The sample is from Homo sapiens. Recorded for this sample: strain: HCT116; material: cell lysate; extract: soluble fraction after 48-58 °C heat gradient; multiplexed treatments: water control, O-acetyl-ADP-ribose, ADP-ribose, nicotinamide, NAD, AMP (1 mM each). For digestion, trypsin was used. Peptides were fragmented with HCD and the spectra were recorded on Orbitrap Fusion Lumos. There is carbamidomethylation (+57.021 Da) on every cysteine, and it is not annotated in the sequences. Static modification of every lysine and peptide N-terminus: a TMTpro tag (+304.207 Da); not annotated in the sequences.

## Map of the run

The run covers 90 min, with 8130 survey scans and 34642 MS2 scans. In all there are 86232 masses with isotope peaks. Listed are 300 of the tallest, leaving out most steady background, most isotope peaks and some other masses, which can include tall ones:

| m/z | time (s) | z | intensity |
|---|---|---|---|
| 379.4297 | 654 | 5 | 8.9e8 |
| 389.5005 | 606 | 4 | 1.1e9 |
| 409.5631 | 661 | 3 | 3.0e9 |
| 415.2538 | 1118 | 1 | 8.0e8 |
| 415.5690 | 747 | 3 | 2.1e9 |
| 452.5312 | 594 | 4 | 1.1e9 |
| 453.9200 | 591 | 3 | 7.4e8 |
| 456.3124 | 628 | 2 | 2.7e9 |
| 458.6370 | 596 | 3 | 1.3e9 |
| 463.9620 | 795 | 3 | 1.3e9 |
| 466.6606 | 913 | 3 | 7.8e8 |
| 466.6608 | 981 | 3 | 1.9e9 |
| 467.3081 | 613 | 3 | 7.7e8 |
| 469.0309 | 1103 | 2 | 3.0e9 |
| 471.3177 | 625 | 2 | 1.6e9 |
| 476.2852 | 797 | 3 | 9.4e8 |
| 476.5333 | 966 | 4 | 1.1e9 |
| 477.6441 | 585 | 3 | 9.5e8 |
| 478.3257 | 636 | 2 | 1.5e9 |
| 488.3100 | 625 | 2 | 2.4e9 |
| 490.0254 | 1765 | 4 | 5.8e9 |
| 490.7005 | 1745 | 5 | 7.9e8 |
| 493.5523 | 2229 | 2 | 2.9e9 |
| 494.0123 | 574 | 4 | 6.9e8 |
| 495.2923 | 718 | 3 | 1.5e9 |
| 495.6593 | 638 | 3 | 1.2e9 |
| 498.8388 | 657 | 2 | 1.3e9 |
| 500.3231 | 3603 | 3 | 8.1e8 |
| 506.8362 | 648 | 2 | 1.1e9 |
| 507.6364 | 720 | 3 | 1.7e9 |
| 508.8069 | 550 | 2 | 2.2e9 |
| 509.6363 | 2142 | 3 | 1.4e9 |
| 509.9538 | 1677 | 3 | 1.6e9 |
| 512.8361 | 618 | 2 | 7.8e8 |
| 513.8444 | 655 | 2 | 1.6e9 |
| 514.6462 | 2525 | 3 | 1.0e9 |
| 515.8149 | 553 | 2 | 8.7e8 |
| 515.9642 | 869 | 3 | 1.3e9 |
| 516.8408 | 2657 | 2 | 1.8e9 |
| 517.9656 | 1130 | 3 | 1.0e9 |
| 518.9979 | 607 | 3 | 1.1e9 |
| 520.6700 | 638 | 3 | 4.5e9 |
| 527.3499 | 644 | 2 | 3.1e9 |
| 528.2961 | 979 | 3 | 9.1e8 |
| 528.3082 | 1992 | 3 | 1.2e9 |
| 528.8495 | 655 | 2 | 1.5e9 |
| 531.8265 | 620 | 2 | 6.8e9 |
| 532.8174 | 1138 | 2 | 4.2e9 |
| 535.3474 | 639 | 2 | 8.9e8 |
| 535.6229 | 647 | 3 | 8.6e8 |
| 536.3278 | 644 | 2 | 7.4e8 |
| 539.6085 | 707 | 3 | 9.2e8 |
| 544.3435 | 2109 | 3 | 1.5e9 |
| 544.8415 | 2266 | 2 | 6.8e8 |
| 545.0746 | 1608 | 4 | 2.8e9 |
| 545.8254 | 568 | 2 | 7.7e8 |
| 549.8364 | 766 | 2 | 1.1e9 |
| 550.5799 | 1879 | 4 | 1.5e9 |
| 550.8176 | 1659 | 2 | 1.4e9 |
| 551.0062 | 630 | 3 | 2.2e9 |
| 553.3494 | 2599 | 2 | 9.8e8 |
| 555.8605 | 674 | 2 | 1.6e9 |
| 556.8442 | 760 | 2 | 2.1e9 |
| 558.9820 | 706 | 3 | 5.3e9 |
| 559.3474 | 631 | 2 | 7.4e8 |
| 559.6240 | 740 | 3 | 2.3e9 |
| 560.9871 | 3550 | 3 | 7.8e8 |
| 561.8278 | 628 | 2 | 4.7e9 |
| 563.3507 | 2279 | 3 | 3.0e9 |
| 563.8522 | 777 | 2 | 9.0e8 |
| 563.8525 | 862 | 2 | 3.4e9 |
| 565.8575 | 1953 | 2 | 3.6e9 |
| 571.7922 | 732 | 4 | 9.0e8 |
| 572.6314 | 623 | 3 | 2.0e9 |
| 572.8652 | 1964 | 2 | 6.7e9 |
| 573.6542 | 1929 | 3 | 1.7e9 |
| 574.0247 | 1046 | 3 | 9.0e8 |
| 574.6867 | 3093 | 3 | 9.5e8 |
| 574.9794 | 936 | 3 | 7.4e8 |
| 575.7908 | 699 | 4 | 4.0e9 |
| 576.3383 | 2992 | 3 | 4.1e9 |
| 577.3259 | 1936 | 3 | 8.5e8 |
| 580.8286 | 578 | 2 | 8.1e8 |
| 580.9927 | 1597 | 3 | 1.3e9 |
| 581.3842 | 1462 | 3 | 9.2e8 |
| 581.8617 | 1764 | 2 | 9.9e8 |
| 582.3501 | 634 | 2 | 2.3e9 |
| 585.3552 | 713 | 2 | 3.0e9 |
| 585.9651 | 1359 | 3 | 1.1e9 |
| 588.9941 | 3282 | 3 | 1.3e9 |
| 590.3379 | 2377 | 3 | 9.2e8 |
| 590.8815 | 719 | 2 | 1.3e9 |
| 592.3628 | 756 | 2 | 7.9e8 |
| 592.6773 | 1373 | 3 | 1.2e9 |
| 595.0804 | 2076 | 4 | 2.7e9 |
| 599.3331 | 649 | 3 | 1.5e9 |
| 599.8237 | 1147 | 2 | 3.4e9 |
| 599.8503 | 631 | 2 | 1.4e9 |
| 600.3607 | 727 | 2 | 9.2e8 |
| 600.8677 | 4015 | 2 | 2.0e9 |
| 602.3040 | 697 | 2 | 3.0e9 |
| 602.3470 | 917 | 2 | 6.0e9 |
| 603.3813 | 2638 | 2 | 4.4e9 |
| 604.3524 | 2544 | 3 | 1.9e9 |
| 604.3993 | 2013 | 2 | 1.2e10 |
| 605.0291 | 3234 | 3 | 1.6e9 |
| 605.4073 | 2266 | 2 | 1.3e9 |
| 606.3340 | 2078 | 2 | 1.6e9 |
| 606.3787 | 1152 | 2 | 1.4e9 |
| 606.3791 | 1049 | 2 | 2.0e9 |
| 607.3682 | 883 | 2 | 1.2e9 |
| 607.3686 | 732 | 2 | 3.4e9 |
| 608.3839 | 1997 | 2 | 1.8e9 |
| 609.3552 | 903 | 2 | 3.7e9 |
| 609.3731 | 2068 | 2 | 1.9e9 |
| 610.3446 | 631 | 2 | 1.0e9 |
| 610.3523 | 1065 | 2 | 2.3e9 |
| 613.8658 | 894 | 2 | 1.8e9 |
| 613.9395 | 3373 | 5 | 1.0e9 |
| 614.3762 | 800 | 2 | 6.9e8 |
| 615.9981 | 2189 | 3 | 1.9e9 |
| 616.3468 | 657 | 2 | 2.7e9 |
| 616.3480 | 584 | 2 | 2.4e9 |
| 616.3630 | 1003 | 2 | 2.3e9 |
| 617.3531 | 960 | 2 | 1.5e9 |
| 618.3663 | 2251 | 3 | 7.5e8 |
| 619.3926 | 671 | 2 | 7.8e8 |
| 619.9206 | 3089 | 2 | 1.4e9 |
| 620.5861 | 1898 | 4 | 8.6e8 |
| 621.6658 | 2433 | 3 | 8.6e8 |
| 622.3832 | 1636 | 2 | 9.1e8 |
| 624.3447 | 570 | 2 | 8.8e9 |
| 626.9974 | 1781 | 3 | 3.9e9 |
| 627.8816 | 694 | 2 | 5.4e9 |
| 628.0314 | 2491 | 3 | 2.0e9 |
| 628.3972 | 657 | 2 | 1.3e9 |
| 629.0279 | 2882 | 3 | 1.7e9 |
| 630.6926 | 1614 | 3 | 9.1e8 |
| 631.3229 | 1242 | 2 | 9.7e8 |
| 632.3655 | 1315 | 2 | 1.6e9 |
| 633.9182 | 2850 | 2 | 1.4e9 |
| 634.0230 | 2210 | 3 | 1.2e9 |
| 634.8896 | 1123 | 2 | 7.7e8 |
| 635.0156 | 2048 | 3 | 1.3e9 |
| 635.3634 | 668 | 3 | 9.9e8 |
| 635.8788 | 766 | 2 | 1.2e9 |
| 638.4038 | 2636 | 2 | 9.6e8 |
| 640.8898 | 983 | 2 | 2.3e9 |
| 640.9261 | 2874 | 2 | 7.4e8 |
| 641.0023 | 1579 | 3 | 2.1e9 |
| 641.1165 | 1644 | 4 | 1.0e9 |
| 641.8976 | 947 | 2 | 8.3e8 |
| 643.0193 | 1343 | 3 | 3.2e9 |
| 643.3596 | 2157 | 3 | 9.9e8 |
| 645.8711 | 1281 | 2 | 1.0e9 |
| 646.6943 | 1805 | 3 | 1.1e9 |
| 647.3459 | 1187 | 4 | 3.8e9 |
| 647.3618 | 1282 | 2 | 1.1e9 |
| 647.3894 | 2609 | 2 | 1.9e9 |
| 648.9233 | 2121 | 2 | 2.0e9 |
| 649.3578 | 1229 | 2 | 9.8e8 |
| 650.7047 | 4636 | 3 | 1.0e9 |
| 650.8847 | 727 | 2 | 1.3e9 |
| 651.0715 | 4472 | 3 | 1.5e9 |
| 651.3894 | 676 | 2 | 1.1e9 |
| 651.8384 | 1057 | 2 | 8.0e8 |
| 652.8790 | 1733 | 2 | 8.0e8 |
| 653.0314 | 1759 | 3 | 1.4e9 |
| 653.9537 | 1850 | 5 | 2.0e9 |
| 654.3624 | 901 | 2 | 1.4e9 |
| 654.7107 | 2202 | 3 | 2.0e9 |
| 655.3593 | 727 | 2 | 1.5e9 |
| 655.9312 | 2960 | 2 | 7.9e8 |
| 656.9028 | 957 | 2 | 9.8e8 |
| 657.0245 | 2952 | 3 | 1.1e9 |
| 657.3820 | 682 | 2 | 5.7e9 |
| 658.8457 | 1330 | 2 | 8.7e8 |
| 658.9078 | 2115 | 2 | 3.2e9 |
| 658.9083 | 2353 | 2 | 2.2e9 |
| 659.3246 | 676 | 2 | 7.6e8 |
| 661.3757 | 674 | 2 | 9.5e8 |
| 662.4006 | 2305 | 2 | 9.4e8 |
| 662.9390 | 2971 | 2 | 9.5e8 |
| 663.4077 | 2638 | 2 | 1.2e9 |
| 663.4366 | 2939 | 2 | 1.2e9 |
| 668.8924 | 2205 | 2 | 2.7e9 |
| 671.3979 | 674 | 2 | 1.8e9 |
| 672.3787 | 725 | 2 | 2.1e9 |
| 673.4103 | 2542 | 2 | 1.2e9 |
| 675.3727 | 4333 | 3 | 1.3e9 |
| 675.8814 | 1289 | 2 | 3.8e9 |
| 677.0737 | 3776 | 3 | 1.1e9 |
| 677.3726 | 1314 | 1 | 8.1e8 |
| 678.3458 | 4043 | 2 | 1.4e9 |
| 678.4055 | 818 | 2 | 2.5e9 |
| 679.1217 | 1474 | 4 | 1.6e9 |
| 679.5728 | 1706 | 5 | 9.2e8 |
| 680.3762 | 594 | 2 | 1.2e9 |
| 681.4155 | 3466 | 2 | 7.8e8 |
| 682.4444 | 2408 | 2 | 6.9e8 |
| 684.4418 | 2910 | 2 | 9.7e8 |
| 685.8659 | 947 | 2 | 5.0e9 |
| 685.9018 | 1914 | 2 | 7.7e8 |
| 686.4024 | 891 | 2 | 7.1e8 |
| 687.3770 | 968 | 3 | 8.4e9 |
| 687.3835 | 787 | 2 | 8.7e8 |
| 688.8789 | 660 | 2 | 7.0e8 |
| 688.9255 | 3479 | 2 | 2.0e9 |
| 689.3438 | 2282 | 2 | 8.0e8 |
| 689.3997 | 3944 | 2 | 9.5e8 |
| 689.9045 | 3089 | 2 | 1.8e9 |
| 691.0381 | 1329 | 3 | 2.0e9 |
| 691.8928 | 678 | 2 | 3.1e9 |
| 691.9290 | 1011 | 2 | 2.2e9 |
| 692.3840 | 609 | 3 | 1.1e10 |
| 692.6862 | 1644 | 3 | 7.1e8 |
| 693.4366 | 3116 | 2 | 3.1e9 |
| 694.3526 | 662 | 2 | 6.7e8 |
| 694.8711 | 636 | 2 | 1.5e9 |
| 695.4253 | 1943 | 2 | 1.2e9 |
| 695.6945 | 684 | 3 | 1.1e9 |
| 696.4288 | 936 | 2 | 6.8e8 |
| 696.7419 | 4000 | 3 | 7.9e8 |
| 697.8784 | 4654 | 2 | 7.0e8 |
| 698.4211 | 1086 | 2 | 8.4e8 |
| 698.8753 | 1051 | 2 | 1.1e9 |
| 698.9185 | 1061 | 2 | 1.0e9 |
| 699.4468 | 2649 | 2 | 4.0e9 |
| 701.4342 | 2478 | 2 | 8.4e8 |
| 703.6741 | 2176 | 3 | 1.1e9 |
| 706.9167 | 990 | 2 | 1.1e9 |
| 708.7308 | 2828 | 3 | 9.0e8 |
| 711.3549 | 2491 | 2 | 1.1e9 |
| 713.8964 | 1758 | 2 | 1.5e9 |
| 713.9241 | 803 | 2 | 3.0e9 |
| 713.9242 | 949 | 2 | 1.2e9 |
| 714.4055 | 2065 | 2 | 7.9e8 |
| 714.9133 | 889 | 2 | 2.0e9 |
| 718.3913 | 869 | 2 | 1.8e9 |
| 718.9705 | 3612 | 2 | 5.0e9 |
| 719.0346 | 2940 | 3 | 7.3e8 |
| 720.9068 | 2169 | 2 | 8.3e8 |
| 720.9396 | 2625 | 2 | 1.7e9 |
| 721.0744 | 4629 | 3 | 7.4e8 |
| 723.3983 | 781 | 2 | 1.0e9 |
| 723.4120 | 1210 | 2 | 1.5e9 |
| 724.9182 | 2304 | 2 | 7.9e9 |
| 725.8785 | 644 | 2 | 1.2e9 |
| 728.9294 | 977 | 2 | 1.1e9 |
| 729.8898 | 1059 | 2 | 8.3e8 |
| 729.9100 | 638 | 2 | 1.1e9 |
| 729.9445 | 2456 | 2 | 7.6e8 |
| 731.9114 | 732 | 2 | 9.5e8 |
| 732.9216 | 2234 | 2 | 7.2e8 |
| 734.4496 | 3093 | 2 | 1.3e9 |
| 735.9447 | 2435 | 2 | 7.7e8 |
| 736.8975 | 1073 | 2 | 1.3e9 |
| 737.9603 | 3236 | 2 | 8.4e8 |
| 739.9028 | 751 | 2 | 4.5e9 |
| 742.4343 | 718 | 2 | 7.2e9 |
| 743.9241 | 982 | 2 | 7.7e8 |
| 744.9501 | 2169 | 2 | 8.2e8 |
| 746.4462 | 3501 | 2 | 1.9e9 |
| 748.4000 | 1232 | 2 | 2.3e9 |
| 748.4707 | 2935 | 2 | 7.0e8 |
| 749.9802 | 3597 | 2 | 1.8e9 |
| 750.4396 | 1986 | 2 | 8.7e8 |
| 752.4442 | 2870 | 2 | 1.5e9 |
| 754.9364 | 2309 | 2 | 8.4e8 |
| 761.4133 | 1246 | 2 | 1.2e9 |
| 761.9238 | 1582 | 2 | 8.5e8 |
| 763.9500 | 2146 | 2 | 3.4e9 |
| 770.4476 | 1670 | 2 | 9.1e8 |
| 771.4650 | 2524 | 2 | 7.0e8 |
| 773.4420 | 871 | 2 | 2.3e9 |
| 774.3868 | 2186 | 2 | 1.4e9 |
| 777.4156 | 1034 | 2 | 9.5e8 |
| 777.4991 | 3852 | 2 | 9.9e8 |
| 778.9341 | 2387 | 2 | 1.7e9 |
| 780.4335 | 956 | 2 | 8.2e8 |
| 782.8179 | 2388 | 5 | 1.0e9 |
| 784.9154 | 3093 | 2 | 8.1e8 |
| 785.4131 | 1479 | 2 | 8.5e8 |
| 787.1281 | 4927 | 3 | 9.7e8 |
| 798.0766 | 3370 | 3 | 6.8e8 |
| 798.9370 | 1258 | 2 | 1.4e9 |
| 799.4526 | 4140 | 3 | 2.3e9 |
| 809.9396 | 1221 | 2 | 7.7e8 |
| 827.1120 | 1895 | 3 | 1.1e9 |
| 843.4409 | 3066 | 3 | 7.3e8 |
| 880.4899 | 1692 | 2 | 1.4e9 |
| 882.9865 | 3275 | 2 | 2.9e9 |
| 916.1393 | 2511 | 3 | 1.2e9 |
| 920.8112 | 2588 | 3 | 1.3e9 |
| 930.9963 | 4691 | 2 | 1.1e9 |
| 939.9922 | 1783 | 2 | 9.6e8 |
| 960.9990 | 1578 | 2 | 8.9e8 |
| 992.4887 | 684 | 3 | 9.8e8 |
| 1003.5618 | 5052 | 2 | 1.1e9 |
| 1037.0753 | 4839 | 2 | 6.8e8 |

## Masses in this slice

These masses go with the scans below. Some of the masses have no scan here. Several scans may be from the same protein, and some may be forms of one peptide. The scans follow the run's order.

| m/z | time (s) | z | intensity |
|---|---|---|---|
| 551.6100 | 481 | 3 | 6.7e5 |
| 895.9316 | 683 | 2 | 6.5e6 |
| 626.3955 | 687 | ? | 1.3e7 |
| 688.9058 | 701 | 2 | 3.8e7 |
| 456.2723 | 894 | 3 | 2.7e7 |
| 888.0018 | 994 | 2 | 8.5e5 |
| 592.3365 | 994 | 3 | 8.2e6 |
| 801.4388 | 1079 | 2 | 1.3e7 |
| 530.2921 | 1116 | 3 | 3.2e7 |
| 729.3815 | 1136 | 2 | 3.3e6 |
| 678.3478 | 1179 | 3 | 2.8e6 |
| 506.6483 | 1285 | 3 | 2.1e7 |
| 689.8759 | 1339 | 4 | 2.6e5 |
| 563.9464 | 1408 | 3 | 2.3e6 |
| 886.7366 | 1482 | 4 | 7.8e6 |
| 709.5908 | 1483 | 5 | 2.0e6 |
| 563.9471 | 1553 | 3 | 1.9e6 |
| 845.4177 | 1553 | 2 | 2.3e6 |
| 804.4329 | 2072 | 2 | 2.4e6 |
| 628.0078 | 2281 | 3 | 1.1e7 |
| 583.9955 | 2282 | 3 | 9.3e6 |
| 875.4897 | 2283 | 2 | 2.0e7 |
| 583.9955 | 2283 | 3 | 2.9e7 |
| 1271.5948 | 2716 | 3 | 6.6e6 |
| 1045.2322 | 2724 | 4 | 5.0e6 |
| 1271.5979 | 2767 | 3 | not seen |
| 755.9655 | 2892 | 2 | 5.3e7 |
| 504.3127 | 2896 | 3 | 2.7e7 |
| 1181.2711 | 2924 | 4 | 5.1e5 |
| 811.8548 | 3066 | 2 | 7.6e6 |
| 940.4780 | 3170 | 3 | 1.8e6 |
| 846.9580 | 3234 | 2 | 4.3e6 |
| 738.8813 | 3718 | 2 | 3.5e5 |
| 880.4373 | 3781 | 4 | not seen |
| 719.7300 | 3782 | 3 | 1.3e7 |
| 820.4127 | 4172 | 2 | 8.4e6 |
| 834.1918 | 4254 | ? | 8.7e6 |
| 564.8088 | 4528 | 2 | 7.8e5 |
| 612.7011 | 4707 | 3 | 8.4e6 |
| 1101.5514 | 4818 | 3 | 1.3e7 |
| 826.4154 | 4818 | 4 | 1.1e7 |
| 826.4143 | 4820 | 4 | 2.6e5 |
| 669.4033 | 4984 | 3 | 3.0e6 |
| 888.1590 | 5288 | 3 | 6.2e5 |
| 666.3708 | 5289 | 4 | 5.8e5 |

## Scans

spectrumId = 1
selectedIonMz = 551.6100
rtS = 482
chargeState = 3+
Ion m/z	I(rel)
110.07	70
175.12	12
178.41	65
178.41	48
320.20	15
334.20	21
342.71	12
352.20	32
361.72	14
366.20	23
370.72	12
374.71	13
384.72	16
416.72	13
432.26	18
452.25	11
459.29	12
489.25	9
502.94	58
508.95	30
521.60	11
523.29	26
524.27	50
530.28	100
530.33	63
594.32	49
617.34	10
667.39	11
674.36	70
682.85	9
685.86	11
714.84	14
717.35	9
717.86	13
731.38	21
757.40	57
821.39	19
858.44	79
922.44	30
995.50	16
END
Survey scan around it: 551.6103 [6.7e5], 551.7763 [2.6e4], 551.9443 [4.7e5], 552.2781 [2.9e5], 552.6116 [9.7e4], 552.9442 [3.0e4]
Peptide call: M[Oxidation]AAHTM[Oxidation]GNATVGR (high)
Matched peaks: 530.28 parent-CH4SO^3+; 858.44 y9-CH4SO; 110.07 immonium H; 674.36 y7; 530.33 b3-CH4SO; 757.40 y8-CH4SO; 594.32 b3; 922.44 y9; 523.29 b2; 366.20 b4^2+; 731.38 b4; 821.39 y8; 432.26 y4; 995.50 y10-CH4SO; 416.72 b5^2+; 175.12 y1; 459.29 b2-CH4SO; 452.25 b1; 667.39 b4-CH4SO; 617.34 y6

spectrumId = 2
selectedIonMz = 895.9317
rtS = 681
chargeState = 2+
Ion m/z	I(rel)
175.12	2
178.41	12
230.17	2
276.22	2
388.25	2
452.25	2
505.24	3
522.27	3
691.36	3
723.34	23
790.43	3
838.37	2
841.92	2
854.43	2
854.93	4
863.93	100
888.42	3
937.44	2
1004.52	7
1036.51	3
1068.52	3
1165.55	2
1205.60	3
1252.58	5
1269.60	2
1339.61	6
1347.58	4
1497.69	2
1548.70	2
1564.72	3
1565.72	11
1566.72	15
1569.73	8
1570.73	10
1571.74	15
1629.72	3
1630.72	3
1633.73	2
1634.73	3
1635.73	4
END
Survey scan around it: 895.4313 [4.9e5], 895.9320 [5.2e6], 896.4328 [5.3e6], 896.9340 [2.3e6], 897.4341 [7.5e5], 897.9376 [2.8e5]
Peptide call: M[Oxidation]SSEVVDSNPYSR (high)
Matched peaks: 863.93 parent-CH4SO^2+; 723.34 y6; 1004.52 b7-CH4SO; 1339.61 y12; 1252.58 y11; 505.24 y4-NH3; 522.27 y4; 1068.52 b7; 1036.51 y9; 1205.60 b9-CH4SO; 790.43 b5-CH4SO; 691.36 b4-CH4SO; 838.37 y7; 175.12 y1; 937.44 y8; 1165.55 y10; 1269.60 b9; 854.43 b5; 452.25 b1

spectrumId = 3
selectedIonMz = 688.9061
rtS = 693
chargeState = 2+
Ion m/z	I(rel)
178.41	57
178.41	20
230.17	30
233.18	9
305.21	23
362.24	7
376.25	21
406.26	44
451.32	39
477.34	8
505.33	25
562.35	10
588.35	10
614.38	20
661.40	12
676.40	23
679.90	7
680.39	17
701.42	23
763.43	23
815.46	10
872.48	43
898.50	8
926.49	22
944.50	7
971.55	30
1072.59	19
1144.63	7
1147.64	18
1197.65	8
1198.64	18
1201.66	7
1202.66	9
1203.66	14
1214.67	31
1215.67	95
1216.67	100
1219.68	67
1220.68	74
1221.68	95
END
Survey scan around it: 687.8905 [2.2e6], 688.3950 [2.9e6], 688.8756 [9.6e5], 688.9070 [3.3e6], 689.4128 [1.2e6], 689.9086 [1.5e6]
Peptide call: TVGNSYK (high)
Matched peaks: 406.26 b1; 872.48 y5; 451.32 y1; 971.55 y6; 505.33 b2; 701.42 y3; 305.21 cleaved tag; 763.43 b5; 676.40 b4; 926.49 b6; 614.38 y2; 680.39 parent-NH3^2+; 562.35 b3; 815.46 y4; 477.34 a2; 898.50 a6; 679.90 parent-H2O^2+

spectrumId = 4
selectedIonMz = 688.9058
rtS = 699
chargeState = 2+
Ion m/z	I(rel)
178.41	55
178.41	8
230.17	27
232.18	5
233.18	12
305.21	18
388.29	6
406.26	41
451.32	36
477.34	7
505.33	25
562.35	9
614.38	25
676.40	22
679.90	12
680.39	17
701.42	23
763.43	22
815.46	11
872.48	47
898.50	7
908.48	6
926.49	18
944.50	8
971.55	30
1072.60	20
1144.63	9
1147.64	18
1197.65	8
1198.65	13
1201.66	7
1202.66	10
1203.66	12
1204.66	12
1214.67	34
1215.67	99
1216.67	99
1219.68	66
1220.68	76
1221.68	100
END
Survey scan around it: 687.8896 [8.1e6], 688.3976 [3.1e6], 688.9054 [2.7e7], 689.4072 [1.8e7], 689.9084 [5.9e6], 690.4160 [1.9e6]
The same precursor as scan 3 and at about the same time. Shared peaks include that scan's b5, b6, y1, y2, y3, y4, y5 and y6.
Peptide call: TVGNSYK (high)
Matched peaks: 872.48 y5; 406.26 b1; 451.32 y1; 971.55 y6; 614.38 y2; 505.33 b2; 701.42 y3; 676.40 b4; 763.43 b5; 926.49 b6; 305.21 cleaved tag; 680.39 parent-NH3^2+; 679.90 parent-H2O^2+; 815.46 y4; 562.35 b3; 898.50 a6; 477.34 a2; 908.48 b6-H2O

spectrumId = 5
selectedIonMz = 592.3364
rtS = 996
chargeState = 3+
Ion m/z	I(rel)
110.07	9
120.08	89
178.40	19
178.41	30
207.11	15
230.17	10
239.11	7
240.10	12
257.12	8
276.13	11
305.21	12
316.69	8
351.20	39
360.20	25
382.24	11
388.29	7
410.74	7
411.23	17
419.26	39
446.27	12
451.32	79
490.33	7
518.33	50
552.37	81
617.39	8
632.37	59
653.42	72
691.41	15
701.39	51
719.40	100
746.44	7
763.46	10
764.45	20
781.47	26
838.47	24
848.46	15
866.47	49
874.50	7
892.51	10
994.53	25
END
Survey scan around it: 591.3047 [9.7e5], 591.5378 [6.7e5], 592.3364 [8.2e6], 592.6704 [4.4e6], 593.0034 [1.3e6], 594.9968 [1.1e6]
Peptide call: NVNSFQQTTK (high)
Matched peaks: 719.40 b4; 120.08 immonium F; 552.37 y2; 451.32 y1; 653.42 y3; 632.37 b3; 701.39 b4-H2O; 518.33 b2; 866.47 b5; 419.26 b1; 781.47 y4; 994.53 b6; 838.47 a5; 764.45 y4-NH3; 691.41 a4; 848.46 b5-H2O; 305.21 cleaved tag; 446.27 y5-H2O^2+; 276.13 internal FQ; 382.24 y4-H2O^2+; 892.51 y5-NH3; 763.46 y4-H2O; 257.12 internal QQ; 490.33 a2

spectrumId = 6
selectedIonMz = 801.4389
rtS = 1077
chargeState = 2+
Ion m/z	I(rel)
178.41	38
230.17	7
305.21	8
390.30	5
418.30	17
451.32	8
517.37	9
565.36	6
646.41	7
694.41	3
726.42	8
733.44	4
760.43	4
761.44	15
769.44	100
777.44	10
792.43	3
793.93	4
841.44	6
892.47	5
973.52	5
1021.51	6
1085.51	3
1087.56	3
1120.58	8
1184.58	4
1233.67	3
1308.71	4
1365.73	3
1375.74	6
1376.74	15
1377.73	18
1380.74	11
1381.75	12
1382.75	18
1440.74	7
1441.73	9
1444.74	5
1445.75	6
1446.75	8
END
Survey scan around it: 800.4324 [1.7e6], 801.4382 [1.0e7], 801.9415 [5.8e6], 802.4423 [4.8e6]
Peptide call: LVEDM[Oxidation]ENK (high)
Matched peaks: 769.44 parent-CH4SO^2+; 418.30 b1; 761.44 b4; 777.44 y4-CH4SO; 517.37 b2; 1120.58 y7-CH4SO; 451.32 y1; 305.21 cleaved tag; 646.41 b3; 565.36 y2; 841.44 y4; 1021.51 y6-CH4SO; 892.47 y5-CH4SO; 390.30 a1; 973.52 b6-CH4SO; 1184.58 y7; 733.44 a4; 694.41 y3; 1087.56 b7-CH4SO; 792.43 parent-H2O^2+; 1085.51 y6

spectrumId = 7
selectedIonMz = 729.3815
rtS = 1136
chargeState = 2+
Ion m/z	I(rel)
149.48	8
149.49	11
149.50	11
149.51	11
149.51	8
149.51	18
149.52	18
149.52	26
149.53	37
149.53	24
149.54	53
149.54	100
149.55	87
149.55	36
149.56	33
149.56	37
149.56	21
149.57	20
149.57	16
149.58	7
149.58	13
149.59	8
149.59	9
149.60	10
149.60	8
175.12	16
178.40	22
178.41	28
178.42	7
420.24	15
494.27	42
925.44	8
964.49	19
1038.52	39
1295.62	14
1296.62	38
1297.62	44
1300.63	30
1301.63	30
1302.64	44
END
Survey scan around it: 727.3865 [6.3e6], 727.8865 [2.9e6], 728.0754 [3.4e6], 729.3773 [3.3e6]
Peptide call: DITNTDTFAR (medium)
Matched peaks: 494.27 y4; 1038.52 y9; 964.49 b6; 175.12 y1; 420.24 b1; 925.44 y8

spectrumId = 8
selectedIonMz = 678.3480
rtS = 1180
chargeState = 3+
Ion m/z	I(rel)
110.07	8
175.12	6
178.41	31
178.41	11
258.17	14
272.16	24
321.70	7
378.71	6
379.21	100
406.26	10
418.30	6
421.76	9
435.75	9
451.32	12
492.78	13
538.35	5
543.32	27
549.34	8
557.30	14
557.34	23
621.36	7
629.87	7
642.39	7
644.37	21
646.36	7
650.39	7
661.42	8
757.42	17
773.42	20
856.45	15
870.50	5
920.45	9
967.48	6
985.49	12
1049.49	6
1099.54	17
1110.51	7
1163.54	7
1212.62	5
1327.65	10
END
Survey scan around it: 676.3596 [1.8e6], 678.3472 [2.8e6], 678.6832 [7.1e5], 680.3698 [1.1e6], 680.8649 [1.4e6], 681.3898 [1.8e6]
Peptide call: THVDINEM[Oxidation]ESPLATR (high)
Matched peaks: 379.21 b4^2+; 543.32 b2; 272.16 b2^2+; 557.34 y5; 644.37 y6; 773.42 y7; 1099.54 y10-CH4SO; 757.42 b4; 856.45 y8-CH4SO; 557.30 b7^2+; 492.78 b6^2+; 985.49 y9-CH4SO; 406.26 b1; 1327.65 y12-CH4SO; 435.75 b5^2+; 920.45 y8; 110.07 immonium H; 321.70 b3^2+; 642.39 b3; 1163.54 y10; 175.12 y1; 1049.49 y9; 1212.62 y11-CH4SO; 870.50 b5

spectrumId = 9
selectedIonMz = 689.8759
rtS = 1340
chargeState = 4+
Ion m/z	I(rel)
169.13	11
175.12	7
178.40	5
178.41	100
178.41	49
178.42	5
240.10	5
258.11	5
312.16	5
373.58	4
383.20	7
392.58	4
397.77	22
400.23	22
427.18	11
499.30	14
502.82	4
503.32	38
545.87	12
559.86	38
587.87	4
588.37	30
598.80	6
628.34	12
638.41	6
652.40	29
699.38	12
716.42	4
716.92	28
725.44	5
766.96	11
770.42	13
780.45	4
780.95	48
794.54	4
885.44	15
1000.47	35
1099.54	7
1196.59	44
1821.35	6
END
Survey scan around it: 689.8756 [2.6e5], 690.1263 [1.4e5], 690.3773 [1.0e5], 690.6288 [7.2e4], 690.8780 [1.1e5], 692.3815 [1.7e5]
Peptide call: GKPNIGQEQPVDDAAEVPQR (high)
Matched peaks: 780.95 b9^2+; 1196.59 y11; 559.86 b5^2+; 503.32 b4^2+; 1000.47 y9; 588.37 b6^2+; 652.40 b7^2+; 716.92 b8^2+; 397.77 b2^2+; 400.23 y3; 885.44 y8; 499.30 y4; 770.42 y7; 699.38 y6; 628.34 y5; 427.18 internal PVDD; 1099.54 y10; 383.20 y3-NH3; 175.12 y1; 598.80 y11^2+; 258.11 internal QE; 312.16 internal PVD; 240.10 internal QE-H2O; 794.54 b2

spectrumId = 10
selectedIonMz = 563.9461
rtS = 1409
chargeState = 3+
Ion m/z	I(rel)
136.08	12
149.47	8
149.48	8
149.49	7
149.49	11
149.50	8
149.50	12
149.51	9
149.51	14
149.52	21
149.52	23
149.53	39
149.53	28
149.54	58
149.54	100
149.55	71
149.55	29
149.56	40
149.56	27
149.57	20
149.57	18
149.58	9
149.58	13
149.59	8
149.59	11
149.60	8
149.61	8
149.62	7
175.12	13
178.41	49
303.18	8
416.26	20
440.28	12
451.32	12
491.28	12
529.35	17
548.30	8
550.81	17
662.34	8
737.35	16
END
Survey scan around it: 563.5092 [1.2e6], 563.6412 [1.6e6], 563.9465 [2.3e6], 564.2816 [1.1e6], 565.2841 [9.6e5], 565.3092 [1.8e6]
Peptide call: EGMDM[Oxidation]NYIIQR (fairly high)
Matched peaks: 416.26 y3; 529.35 y4; 737.35 b4; 175.12 y1; 136.08 immonium Y; 491.28 b2; 303.18 y2

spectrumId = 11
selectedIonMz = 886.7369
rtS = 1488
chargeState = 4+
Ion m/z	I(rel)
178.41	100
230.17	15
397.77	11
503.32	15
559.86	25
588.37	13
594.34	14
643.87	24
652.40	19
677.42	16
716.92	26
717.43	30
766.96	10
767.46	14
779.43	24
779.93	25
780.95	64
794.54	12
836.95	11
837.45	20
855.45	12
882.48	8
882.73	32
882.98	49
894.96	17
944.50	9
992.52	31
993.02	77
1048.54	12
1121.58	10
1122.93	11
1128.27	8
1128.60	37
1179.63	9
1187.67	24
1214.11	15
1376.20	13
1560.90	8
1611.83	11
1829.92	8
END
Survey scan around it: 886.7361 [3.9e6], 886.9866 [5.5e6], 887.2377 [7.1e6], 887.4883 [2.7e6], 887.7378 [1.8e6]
Relative to scan 9, this peptide measures about 787.44 Da heavier. The peaks in common include that scan's b2, b2^2+, b4^2+, b5^2+, b6^2+, b7^2+, b8^2+ and b9^2+. Moved by the same mass, divided by the ion's charge: scan 9's y3 to 1187.67 (y7 here), y11^2+ to 992.52 (y15^2+ here).
Peptide call: GKPNIGQEQPVDDAAEVPQREPEK (high)
Matched peaks: 780.95 b9^2+; 882.98 parent-NH3^4+ M+2; 882.73 parent-NH3^4+ M+1; 992.52 y15^2+; 717.43 b8^2+ M+1; 716.92 b8^2+; 779.93 y11^2+ M+1; 559.86 b5^2+; 643.87 y8^2+; 779.43 y11^2+; 1187.67 y7; 837.45 y12^2+ M+1; 652.40 b7^2+; 677.42 y3; 503.32 b4^2+; 594.34 y7^2+; 588.37 b6^2+; 794.54 b2; 397.77 b2^2+; 836.95 y12^2+; 882.48 parent-NH3^4+; 1560.90 b9

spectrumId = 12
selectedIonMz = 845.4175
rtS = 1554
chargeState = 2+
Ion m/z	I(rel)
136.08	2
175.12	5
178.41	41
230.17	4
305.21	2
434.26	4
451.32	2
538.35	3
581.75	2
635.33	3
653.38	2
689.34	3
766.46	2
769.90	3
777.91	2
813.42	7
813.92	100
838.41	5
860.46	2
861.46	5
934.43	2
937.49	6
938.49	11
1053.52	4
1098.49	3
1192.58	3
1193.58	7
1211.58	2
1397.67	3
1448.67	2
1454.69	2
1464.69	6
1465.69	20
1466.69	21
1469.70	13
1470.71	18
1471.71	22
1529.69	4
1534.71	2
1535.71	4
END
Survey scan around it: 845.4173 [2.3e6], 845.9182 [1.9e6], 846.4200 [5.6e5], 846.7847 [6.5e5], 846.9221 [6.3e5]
Peptide call: EGM[Oxidation]DMNYIIQR (fairly high)
Matched peaks: 813.42 parent-CH4SO^2+; 937.49 y7; 175.12 y1; 434.26 b1; 689.34 b4-CH4SO; 1192.58 y10-CH4SO; 305.21 cleaved tag; 934.43 b6-CH4SO; 136.08 immonium Y

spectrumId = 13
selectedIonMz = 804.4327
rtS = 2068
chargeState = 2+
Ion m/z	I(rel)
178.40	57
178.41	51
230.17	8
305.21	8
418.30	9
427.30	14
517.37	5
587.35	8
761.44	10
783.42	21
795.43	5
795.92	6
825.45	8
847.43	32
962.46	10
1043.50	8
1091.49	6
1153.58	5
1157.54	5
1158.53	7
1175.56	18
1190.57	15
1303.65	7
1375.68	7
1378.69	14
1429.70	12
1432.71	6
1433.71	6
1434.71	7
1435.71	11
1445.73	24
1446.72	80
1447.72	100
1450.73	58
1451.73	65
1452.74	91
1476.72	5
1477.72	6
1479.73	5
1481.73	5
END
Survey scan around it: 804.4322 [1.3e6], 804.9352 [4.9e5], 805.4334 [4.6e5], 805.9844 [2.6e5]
Peptide call: LVEDMENK with a sodium ion in place of a proton (+21.982 Da); the site is not settled (low)
Matched peaks: 847.43 y4; 1190.57 y7; 962.46 y5; 761.44 b4; 418.30 b1; 305.21 cleaved tag; 1043.50 b6; 1091.49 y6; 795.92 parent-NH3^2+; 795.43 parent-H2O^2+; 1157.54 b7; 517.37 b2

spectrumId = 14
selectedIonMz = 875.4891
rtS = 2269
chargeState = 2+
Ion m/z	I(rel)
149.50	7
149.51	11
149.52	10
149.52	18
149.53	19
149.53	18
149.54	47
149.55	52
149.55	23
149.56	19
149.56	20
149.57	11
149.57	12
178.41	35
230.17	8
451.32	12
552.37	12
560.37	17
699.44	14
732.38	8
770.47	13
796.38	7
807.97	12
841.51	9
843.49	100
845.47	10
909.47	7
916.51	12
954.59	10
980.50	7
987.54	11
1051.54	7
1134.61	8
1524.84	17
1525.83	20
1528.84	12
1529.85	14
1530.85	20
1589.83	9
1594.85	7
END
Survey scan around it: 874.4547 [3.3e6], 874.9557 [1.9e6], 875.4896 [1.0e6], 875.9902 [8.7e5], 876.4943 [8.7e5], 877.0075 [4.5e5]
Peptide call: M[Oxidation]NTELAAFTK (fairly high)
Matched peaks: 843.49 parent-CH4SO^2+; 699.44 y3; 770.47 y4; 451.32 y1; 916.51 b6-CH4SO; 552.37 y2; 987.54 b7-CH4SO; 845.47 b5-CH4SO; 954.59 y6; 841.51 y5; 1134.61 b8-CH4SO; 732.38 b4-CH4SO; 980.50 b6; 909.47 b5; 1051.54 b7; 796.38 b4

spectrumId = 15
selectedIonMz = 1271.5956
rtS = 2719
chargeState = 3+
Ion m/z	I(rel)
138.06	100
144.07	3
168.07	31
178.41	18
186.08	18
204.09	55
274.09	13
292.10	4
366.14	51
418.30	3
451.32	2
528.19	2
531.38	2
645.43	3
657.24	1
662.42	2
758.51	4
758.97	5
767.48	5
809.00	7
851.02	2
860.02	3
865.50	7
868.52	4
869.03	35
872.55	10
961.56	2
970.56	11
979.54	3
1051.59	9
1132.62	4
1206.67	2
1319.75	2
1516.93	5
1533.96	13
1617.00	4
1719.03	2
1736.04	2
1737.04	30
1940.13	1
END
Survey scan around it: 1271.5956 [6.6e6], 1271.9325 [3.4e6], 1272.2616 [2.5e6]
Peptide call: LLNINPN[Glycan:HexNAc5Hex6NeuAc1]K (fairly high)
Matched peaks: 138.06 HexNAc fragment; 204.09 HexNAc; 366.14 HexHexNAc; 869.03 Y1^2+; 168.07 HexNAc-2H2O; 1737.04 Y1; 186.08 HexNAc-H2O; 274.09 NeuAc-H2O; 1533.96 Y0; 970.56 Y2^2+; 872.55 b5; 1051.59 Y3^2+; 767.48 Y0^2+; 292.10 NeuAc; 1132.62 Y4^2+; 758.51 b4; 144.07 HexNAc fragment; 418.30 b1; 645.43 b3; 528.19 Hex2HexNAc; 531.38 b2; 662.42 y3; 451.32 y1; 1940.13 Y2; 657.24 HexHexNAcNeuAc

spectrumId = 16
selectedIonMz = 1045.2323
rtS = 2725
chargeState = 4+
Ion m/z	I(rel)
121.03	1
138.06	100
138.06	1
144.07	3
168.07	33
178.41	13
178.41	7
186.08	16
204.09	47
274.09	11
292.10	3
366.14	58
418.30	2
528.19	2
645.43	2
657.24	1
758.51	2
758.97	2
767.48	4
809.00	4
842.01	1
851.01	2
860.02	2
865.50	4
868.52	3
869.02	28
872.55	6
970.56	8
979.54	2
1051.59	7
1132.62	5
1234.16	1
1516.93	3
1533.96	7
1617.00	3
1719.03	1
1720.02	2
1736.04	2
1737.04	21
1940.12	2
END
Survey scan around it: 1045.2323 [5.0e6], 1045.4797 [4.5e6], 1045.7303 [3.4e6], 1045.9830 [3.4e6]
Peptide call: LLNINPN[Glycan:HexNAc6Hex7NeuAc1]K (fairly high)
Matched peaks: 138.06 HexNAc fragment; 366.14 HexHexNAc; 204.09 HexNAc; 168.07 HexNAc-2H2O; 869.02 Y1^2+; 1737.04 Y1; 186.08 HexNAc-H2O; 274.09 NeuAc-H2O; 970.56 Y2^2+; 1533.96 Y0; 1051.59 Y3^2+; 872.55 b5; 1132.62 Y4^2+; 767.48 Y0^2+; 292.10 NeuAc; 144.07 HexNAc fragment; 528.19 Hex2HexNAc; 758.51 b4; 418.30 b1; 645.43 b3; 1940.12 Y2; 657.24 HexHexNAcNeuAc

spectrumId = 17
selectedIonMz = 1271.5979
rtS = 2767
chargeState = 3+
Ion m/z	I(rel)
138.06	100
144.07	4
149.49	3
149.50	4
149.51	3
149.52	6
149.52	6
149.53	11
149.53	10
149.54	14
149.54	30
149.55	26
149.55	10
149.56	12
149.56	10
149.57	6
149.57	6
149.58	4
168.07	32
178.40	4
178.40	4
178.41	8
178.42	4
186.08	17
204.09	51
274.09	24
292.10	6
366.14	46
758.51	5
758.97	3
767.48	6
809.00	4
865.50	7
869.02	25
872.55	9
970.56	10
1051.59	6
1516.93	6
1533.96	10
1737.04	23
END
Peptide call: LLNINPN[Glycan:HexNAc5Hex6NeuAc1]K (fairly high)
Matched peaks: 138.06 HexNAc fragment; 204.09 HexNAc; 366.14 HexHexNAc; 168.07 HexNAc-2H2O; 869.02 Y1^2+; 274.09 NeuAc-H2O; 1737.04 Y1; 186.08 HexNAc-H2O; 970.56 Y2^2+; 1533.96 Y0; 872.55 b5; 1051.59 Y3^2+; 292.10 NeuAc; 767.48 Y0^2+; 758.51 b4; 144.07 HexNAc fragment

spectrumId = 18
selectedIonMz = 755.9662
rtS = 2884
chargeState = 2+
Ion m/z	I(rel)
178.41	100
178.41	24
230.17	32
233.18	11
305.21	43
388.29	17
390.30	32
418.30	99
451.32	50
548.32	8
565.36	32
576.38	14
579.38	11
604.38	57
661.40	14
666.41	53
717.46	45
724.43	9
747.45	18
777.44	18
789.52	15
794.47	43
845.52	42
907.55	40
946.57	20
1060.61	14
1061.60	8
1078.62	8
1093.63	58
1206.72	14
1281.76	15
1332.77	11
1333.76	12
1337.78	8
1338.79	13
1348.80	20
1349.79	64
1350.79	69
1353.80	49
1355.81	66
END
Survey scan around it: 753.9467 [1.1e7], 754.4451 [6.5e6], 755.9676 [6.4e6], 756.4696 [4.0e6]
Peptide call: LWLQTNK (high)
Matched peaks: 418.30 b1; 1093.63 y6; 604.38 b2; 666.41 y3; 451.32 y1; 717.46 b3; 794.47 y4; 305.21 cleaved tag; 845.52 b4; 907.55 y5; 565.36 y2; 390.30 a1; 946.57 b5; 777.44 y4-NH3; 747.45 parent-NH3^2+; 576.38 a2; 1060.61 b6

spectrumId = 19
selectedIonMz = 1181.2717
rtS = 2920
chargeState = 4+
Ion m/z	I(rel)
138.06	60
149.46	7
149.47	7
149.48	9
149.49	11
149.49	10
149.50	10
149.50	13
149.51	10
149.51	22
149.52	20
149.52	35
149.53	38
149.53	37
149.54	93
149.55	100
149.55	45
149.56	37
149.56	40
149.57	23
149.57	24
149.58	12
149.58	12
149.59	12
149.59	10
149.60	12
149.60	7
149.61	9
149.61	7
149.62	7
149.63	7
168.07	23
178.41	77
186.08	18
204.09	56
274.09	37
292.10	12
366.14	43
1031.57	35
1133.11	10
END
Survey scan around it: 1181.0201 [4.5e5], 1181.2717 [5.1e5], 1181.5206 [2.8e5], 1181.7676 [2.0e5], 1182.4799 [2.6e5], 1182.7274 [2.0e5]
Peptide call: none found

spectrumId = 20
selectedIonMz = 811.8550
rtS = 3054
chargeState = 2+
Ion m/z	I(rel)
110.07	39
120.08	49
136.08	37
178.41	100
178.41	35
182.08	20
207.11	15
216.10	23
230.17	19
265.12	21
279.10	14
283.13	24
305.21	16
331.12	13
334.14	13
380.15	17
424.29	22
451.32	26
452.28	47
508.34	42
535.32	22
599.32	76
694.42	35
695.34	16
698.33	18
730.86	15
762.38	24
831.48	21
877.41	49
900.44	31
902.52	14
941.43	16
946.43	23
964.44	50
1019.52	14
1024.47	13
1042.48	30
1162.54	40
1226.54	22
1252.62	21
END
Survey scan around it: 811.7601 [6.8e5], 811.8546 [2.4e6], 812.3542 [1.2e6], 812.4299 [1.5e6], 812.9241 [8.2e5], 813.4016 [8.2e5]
Peptide call: FM[Oxidation]YDSFDNTY (high)
Matched peaks: 599.32 b2; 964.44 b5; 120.08 immonium F; 877.41 b4; 452.28 b1; 1162.54 b7-CH4SO; 136.08 immonium Y; 900.44 b5-CH4SO; 283.13 y2; 762.38 b3; 216.10 internal NT; 946.43 b5-H2O; 535.32 b2-CH4SO; 1226.54 b7; 424.29 a1; 265.12 y2-H2O; 182.08 y1; 380.15 y3-NH3; 305.21 cleaved tag; 279.10 internal YD; 331.12 internal DNT

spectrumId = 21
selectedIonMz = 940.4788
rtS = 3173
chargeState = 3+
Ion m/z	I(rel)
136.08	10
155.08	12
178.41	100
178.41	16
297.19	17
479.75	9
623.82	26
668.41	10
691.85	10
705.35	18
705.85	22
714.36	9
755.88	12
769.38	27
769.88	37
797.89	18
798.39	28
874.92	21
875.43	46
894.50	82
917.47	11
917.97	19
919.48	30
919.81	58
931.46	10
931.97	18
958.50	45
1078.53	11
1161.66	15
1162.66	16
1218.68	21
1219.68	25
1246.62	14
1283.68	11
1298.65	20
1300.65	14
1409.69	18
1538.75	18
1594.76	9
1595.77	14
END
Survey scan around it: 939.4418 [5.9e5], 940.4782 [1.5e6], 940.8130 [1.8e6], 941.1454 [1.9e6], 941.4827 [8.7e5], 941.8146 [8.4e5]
Peptide call: EREEETPAYQGPGIPELLSPM[Oxidation]R (fairly high)
Matched peaks: 894.50 y8-CH4SO; 958.50 y8; 769.88 b10^2+ M+1; 798.39 b11^2+ M+1; 769.38 b10^2+; 623.82 b8^2+; 1219.68 y12-CH4SO M+1; 705.85 b9^2+ M+1; 1218.68 y12-CH4SO; 874.92 b13^2+; 797.89 b11^2+; 1409.69 b9; 705.35 b9^2+; 931.97 b14^2+ M+1; 1162.66 y11-CH4SO M+1; 1161.66 y11-CH4SO; 1595.77 b11 M+1; 1246.62 b8; 1078.53 b6; 931.46 b14^2+; 668.41 y6-CH4SO; 136.08 immonium Y; 1594.76 b11; 479.75 y8^2+

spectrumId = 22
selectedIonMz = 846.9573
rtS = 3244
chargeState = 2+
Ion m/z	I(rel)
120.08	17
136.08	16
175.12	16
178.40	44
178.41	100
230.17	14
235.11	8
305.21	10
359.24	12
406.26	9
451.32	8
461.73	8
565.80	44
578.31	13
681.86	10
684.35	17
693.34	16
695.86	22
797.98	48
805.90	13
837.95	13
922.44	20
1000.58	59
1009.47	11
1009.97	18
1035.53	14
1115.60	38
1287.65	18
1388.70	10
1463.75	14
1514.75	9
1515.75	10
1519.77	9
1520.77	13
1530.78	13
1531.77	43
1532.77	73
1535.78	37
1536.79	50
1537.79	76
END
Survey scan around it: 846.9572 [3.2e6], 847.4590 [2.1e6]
Peptide call: TGDDSAALLGELAR (high)
Matched peaks: 1000.58 y10; 1115.60 y11; 922.44 b7; 1287.65 y13; 175.12 y1; 693.34 b4; 1035.53 b8; 837.95 parent-H2O^2+; 578.31 b3; 359.24 y3; 305.21 cleaved tag; 406.26 b1

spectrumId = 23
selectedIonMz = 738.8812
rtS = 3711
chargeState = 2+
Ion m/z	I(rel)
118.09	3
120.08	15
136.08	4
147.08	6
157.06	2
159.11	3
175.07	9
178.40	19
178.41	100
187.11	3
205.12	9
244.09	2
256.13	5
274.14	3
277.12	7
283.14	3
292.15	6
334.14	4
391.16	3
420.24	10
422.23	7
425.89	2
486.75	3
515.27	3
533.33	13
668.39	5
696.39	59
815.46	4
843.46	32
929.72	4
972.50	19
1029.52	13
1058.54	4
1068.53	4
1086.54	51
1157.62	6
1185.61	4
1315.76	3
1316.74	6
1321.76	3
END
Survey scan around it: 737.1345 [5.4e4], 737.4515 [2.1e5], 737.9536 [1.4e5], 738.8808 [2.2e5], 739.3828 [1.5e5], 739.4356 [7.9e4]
Peptide call: DLYFEGGVSSV (high)
Matched peaks: 696.39 b3; 1086.54 b7; 843.46 b4; 972.50 b5; 120.08 immonium F; 1029.52 b6; 533.33 b2; 420.24 b1; 205.12 y2; 175.07 internal SS; 277.12 internal FE; 147.08 internal SS-CO; 1157.62 a8; 292.15 y3; 668.39 a3; 334.14 internal FEG; 815.46 a4; 1068.53 b7-H2O; 1185.61 b8; 1058.54 a7; 136.08 immonium Y; 274.14 y3-H2O; 187.11 y2-H2O; 391.16 internal FEGG; 118.09 y1; 157.06 internal SS-H2O; 244.09 internal EGG

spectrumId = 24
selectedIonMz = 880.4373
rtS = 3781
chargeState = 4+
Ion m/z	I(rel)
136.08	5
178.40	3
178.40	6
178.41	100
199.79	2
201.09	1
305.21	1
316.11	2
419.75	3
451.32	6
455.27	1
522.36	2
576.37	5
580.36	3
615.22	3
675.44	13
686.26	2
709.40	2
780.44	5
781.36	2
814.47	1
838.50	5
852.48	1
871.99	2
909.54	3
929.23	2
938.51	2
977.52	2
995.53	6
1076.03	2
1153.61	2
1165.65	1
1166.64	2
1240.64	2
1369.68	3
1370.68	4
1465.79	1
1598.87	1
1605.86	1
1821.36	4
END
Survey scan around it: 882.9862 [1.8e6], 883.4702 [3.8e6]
Peptide call: SLAVYAEDSEPESDGEAGIEAVGSAAEEK (high)
Matched peaks: 675.44 b4; 451.32 y1; 995.53 y7; 780.44 y4; 838.50 b5; 576.37 b3; 136.08 immonium Y; 1370.68 b10 M+1; 909.54 b6; 580.36 y2; 1369.68 b10; 615.22 internal PESDGE; 709.40 y3; 1153.61 b8; 1240.64 b9; 316.11 internal AED; 1166.64 y9 M+1; 977.52 y7-H2O; 938.51 y6; 305.21 cleaved tag; 1165.65 y9

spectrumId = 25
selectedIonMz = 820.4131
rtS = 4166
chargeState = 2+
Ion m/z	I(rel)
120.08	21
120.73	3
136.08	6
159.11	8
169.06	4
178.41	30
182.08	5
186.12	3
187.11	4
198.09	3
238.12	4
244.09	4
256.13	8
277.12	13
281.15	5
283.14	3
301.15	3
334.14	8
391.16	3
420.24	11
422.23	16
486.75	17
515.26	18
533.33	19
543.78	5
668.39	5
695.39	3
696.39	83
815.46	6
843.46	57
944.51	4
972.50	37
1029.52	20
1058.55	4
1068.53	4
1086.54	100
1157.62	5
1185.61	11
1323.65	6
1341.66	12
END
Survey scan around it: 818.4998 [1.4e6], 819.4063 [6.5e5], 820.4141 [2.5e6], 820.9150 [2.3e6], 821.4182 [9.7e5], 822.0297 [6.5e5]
Relative to scan 23, this peptide measures about 163.06 Da heavier. Shared peaks include scan 23's b1, b2, b3, b4, b5, b6, b7 and b8. Shifted by that mass: scan 23's y1 to 281.15 (y2 here).
Peptide call: DLYFEGGVSSVY (high)
Matched peaks: 1086.54 b7; 696.39 b3; 843.46 b4; 972.50 b5; 120.08 immonium F; 1029.52 b6; 533.33 b2; 277.12 internal FE; 1341.66 b10-H2O; 1185.61 b8; 420.24 b1; 334.14 internal FEG; 159.11 internal VS-CO; 815.46 a4; 136.08 immonium Y; 668.39 a3; 281.15 y2; 1157.62 a8; 182.08 y1; 1068.53 b7-H2O; 187.11 internal VS; 944.51 a5; 1058.55 a7; 244.09 internal EGG; 391.16 internal FEGG; 301.15 internal GGVS

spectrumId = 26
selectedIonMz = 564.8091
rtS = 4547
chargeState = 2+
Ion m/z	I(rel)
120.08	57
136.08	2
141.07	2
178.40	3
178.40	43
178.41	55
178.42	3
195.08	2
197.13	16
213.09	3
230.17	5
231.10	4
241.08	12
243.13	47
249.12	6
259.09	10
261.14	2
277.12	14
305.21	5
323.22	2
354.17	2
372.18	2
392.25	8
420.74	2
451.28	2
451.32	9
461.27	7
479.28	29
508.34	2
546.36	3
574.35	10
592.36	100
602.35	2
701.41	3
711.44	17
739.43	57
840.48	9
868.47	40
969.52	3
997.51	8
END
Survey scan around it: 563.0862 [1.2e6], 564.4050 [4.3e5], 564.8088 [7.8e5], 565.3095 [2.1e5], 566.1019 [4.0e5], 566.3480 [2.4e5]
Peptide call: SSLFEEL (fairly high)
Matched peaks: 592.36 b3; 120.08 immonium F; 739.43 b4; 243.13 y2-H2O; 868.47 b5; 479.28 b2; 711.44 a4; 277.12 internal FE; 241.08 internal EE-H2O; 259.09 internal EE; 574.35 b3-H2O; 840.48 a5; 392.25 b1; 997.51 b6; 461.27 b2-H2O; 249.12 internal FE-CO; 305.21 cleaved tag; 231.10 internal EE-CO; 969.52 a6; 261.14 y2; 372.18 y3-H2O; 451.28 a2

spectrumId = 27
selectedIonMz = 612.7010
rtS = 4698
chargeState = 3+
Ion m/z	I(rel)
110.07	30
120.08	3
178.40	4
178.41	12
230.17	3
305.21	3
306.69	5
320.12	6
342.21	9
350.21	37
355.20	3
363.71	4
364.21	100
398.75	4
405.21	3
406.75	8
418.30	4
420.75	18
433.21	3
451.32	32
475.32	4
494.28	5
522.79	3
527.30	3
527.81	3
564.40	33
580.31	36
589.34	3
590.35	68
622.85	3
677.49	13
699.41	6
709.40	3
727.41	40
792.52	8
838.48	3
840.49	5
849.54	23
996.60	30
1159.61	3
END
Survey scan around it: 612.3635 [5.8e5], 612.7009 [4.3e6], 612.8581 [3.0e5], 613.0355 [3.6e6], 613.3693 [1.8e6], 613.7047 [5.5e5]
Peptide call: IGDHIFGDILK (high)
Matched peaks: 364.21 b4^2+; 590.35 b3; 727.41 b4; 580.31 b8^2+; 564.40 y2; 451.32 y1; 110.07 immonium H; 996.60 y6; 849.54 y5; 420.75 b5^2+; 677.49 y3; 792.52 y4; 699.41 a4; 320.12 internal FGD; 494.28 b6^2+; 840.49 b5; 475.32 b2; 418.30 b1; 709.40 b4-H2O; 120.08 immonium F; 305.21 cleaved tag; 1159.61 b8; 522.79 b7^2+; 433.21 internal IFGD; 355.20 b4-H2O^2+

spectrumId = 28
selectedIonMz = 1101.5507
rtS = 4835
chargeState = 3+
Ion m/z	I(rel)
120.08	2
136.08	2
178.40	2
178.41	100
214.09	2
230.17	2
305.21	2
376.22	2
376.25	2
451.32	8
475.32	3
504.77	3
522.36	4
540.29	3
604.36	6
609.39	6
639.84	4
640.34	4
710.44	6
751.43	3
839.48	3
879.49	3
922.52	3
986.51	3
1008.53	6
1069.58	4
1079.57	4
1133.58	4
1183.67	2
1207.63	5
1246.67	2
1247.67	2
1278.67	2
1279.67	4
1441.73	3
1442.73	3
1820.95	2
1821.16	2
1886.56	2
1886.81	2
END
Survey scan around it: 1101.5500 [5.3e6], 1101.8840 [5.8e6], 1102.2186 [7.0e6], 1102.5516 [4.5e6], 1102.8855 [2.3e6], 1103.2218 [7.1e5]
Peptide call: AVEFQEAQAYADDNSLLFM[Oxidation]ETSAK (high)
Matched peaks: 451.32 y1; 604.36 b3; 609.39 y3; 1008.53 b6; 710.44 y4; 1207.63 b8; 1079.57 b7; 522.36 y2; 1133.58 y7; 1279.67 b9 M+1; 1069.58 y7-CH4SO; 879.49 b5; 839.48 y5; 1442.73 b10 M+1; 986.51 y6; 1441.73 b10; 751.43 b4; 475.32 b2; 922.52 y6-CH4SO; 1278.67 b9; 376.25 b1; 120.08 immonium F; 1247.67 y8 M+1; 136.08 immonium Y; 305.21 cleaved tag; 1246.67 y8

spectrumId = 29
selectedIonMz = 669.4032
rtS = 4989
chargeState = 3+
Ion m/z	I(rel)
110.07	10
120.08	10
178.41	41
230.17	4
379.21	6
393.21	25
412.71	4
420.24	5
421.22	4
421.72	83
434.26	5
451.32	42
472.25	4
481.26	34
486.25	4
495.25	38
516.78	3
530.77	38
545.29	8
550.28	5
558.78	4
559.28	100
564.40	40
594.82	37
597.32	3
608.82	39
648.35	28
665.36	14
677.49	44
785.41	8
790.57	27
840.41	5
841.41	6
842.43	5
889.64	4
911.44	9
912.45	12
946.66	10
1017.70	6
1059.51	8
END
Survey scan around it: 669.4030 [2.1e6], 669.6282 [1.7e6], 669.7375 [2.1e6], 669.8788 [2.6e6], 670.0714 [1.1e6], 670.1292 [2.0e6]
Peptide call: DLDHGFAGVILIK (high)
Matched peaks: 559.28 b8^2+; 421.72 b5^2+; 677.49 y3; 451.32 y1; 564.40 y2; 608.82 b9^2+; 530.77 b7^2+; 495.25 b6^2+; 648.35 b3; 790.57 y4; 393.21 b4^2+; 665.36 b10^2+; 946.66 y6; 110.07 immonium H; 120.08 immonium F; 785.41 b4; 1017.70 y7; 420.24 b1; 550.28 b8-H2O^2+; 842.43 b5; 412.71 b5-H2O^2+; 486.25 b6-H2O^2+; 889.64 y5

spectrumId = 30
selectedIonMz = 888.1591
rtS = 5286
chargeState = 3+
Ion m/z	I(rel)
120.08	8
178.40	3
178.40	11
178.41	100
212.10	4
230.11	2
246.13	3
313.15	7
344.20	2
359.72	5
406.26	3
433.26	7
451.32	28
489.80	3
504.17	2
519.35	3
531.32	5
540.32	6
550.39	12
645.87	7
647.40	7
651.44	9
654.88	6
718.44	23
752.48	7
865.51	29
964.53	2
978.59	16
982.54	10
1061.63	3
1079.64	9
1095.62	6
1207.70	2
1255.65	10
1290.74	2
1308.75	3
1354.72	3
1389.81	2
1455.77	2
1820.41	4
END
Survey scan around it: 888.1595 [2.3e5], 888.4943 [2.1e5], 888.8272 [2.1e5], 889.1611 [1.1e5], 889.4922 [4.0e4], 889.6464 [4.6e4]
Peptide call: TIGAAFLTQTVCLDDTTVK (high)
Matched peaks: 865.51 b6; 451.32 y1; 718.44 b5; 978.59 b7; 550.39 y2; 982.54 y6; 1255.65 y8; 651.44 y3; 1079.64 b8; 120.08 immonium F; 647.40 b4; 752.48 y4; 1095.62 y7; 212.10 internal TQ-H2O; 519.35 b2; 406.26 b1; 1354.72 y9; 1308.75 b10; 1061.63 b8-H2O; 1389.81 b11-H2O; 964.53 y6-H2O; 1207.70 b9; 1290.74 b10-H2O; 504.17 internal CLDD; 230.11 internal TQ; 1455.77 y10

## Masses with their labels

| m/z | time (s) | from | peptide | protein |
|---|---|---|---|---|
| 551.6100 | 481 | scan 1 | M[Oxidation]AAHTM[Oxidation]GNATVGR | TMPO |
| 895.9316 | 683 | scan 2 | M[Oxidation]SSEVVDSNPYSR | UBA5 |
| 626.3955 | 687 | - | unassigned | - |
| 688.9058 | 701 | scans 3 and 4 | TVGNSYK | LAMP1 |
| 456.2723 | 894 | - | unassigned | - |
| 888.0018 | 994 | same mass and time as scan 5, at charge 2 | NVNSFQQTTK | RAB6A (or a close relative) |
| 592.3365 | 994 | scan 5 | NVNSFQQTTK | RAB6A (or a close relative) |
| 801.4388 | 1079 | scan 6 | LVEDM[Oxidation]ENK | CAPZB |
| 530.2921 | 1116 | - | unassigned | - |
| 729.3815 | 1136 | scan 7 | DITNTDTFAR (uncertain) | RAB5C, if the peptide is right |
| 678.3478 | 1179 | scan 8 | THVDINEM[Oxidation]ESPLATR | NT5C2 |
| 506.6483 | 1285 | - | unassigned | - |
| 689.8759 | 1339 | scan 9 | GKPNIGQEQPVDDAAEVPQR | OS9 |
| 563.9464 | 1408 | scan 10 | EGMDM[Oxidation]NYIIQR | SAP30BP |
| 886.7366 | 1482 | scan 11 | GKPNIGQEQPVDDAAEVPQREPEK | OS9 |
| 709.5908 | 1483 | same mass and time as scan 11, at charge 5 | GKPNIGQEQPVDDAAEVPQREPEK | OS9 |
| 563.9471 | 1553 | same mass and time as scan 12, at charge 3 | EGM[Oxidation]DMNYIIQR | SAP30BP |
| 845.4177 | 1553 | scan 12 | EGM[Oxidation]DMNYIIQR | SAP30BP |
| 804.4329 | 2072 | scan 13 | LVEDMENK, carrying a sodium ion in place of a proton (+21.982 Da) at an undetermined site (only a guess) | CAPZB, if the peptide is right |
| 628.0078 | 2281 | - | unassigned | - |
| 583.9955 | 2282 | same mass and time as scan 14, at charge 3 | M[Oxidation]NTELAAFTK | S100A11 |
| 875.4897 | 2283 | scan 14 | M[Oxidation]NTELAAFTK | S100A11 |
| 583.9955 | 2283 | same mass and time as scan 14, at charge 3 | M[Oxidation]NTELAAFTK | S100A11 |
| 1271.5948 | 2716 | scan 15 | LLNINPN[Glycan:HexNAc5Hex6NeuAc1]K | LAMP1 |
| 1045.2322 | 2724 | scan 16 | LLNINPN[Glycan:HexNAc6Hex7NeuAc1]K | LAMP1 |
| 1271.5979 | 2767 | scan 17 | LLNINPN[Glycan:HexNAc5Hex6NeuAc1]K | LAMP1 |
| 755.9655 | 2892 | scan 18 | LWLQTNK | CAPZB |
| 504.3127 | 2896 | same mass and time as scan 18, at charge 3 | LWLQTNK | CAPZB |
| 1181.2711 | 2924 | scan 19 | unassigned | - |
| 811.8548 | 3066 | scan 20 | FM[Oxidation]YDSFDNTY | RAB6A (or a close relative) |
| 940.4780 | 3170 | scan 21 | EREEETPAYQGPGIPELLSPM[Oxidation]R | OS9 |
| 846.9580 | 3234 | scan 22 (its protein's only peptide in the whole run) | TGDDSAALLGELAR | TMEM102 (rests on one peptide) |
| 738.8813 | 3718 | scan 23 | DLYFEGGVSSV | CAPZB |
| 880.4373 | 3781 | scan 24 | SLAVYAEDSEPESDGEAGIEAVGSAAEEK | SAP30BP |
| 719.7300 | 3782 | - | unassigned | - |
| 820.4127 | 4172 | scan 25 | DLYFEGGVSSVY | CAPZB |
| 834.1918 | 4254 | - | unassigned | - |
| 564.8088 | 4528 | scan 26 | SSLFEEL | NT5C2 (or a close relative) |
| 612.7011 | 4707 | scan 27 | IGDHIFGDILK | NT5C2 (or a close relative) |
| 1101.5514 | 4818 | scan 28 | AVEFQEAQAYADDNSLLFM[Oxidation]ETSAK | RAB5C |
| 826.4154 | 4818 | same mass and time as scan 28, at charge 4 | AVEFQEAQAYADDNSLLFM[Oxidation]ETSAK | RAB5C |
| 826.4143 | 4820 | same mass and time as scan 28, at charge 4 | AVEFQEAQAYADDNSLLFM[Oxidation]ETSAK | RAB5C |
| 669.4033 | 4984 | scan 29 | DLDHGFAGVILIK | CAPZB |
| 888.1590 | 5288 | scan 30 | TIGAAFLTQTVCLDDTTVK | RAB5C (or a close relative) |
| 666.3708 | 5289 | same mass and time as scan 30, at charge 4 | TIGAAFLTQTVCLDDTTVK | RAB5C (or a close relative) |

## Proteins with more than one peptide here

- Scans 3, 4, 15, 16 and 17: 2 peptides of Lysosome-associated membrane glycoprotein 1 (LAMP1, P11279). These scans cover residues 255-262 and 331-337 of its 417 residues.
- Scans 5 and 20: 2 peptides of Ras-related protein Rab-6A (RAB6A, P20340). These scans cover residues 33-42 and 97-106 of its 208 residues. Each could also come from a close relative.
- Scans 6, 18, 23, 25 and 29: 5 peptides of F-actin-capping protein subunit beta (CAPZB, P47756). These scans cover residues 109-120, 123-135, 175-181 and 216-223 of its 272 residues. Scan 13 may belong here too.
- Scans 8, 26 and 27: 3 peptides of Cytosolic purine 5'-nucleotidase (NT5C2, P49902). These scans cover residues 349-359, 386-392 and 493-507 of its 561 residues. 2 of the peptides could also come from a close relative.
- Scans 9, 11 and 21: 3 peptides of Protein OS-9 (OS9, Q13438). These scans cover residues 85-106 and 379-402 of its 667 residues.
- Scans 10, 12 and 24: 2 peptides of SAP30-binding protein (SAP30BP, Q9UHR5). These scans cover residues 10-38 and 145-155 of its 308 residues.
- Scans 28 and 30: 2 peptides of Ras-related protein Rab-5C (RAB5C, P51148). These scans cover residues 53-71 and 143-166 of its 216 residues. 1 of the peptides could also come from a close relative. Scan 7 may belong here too.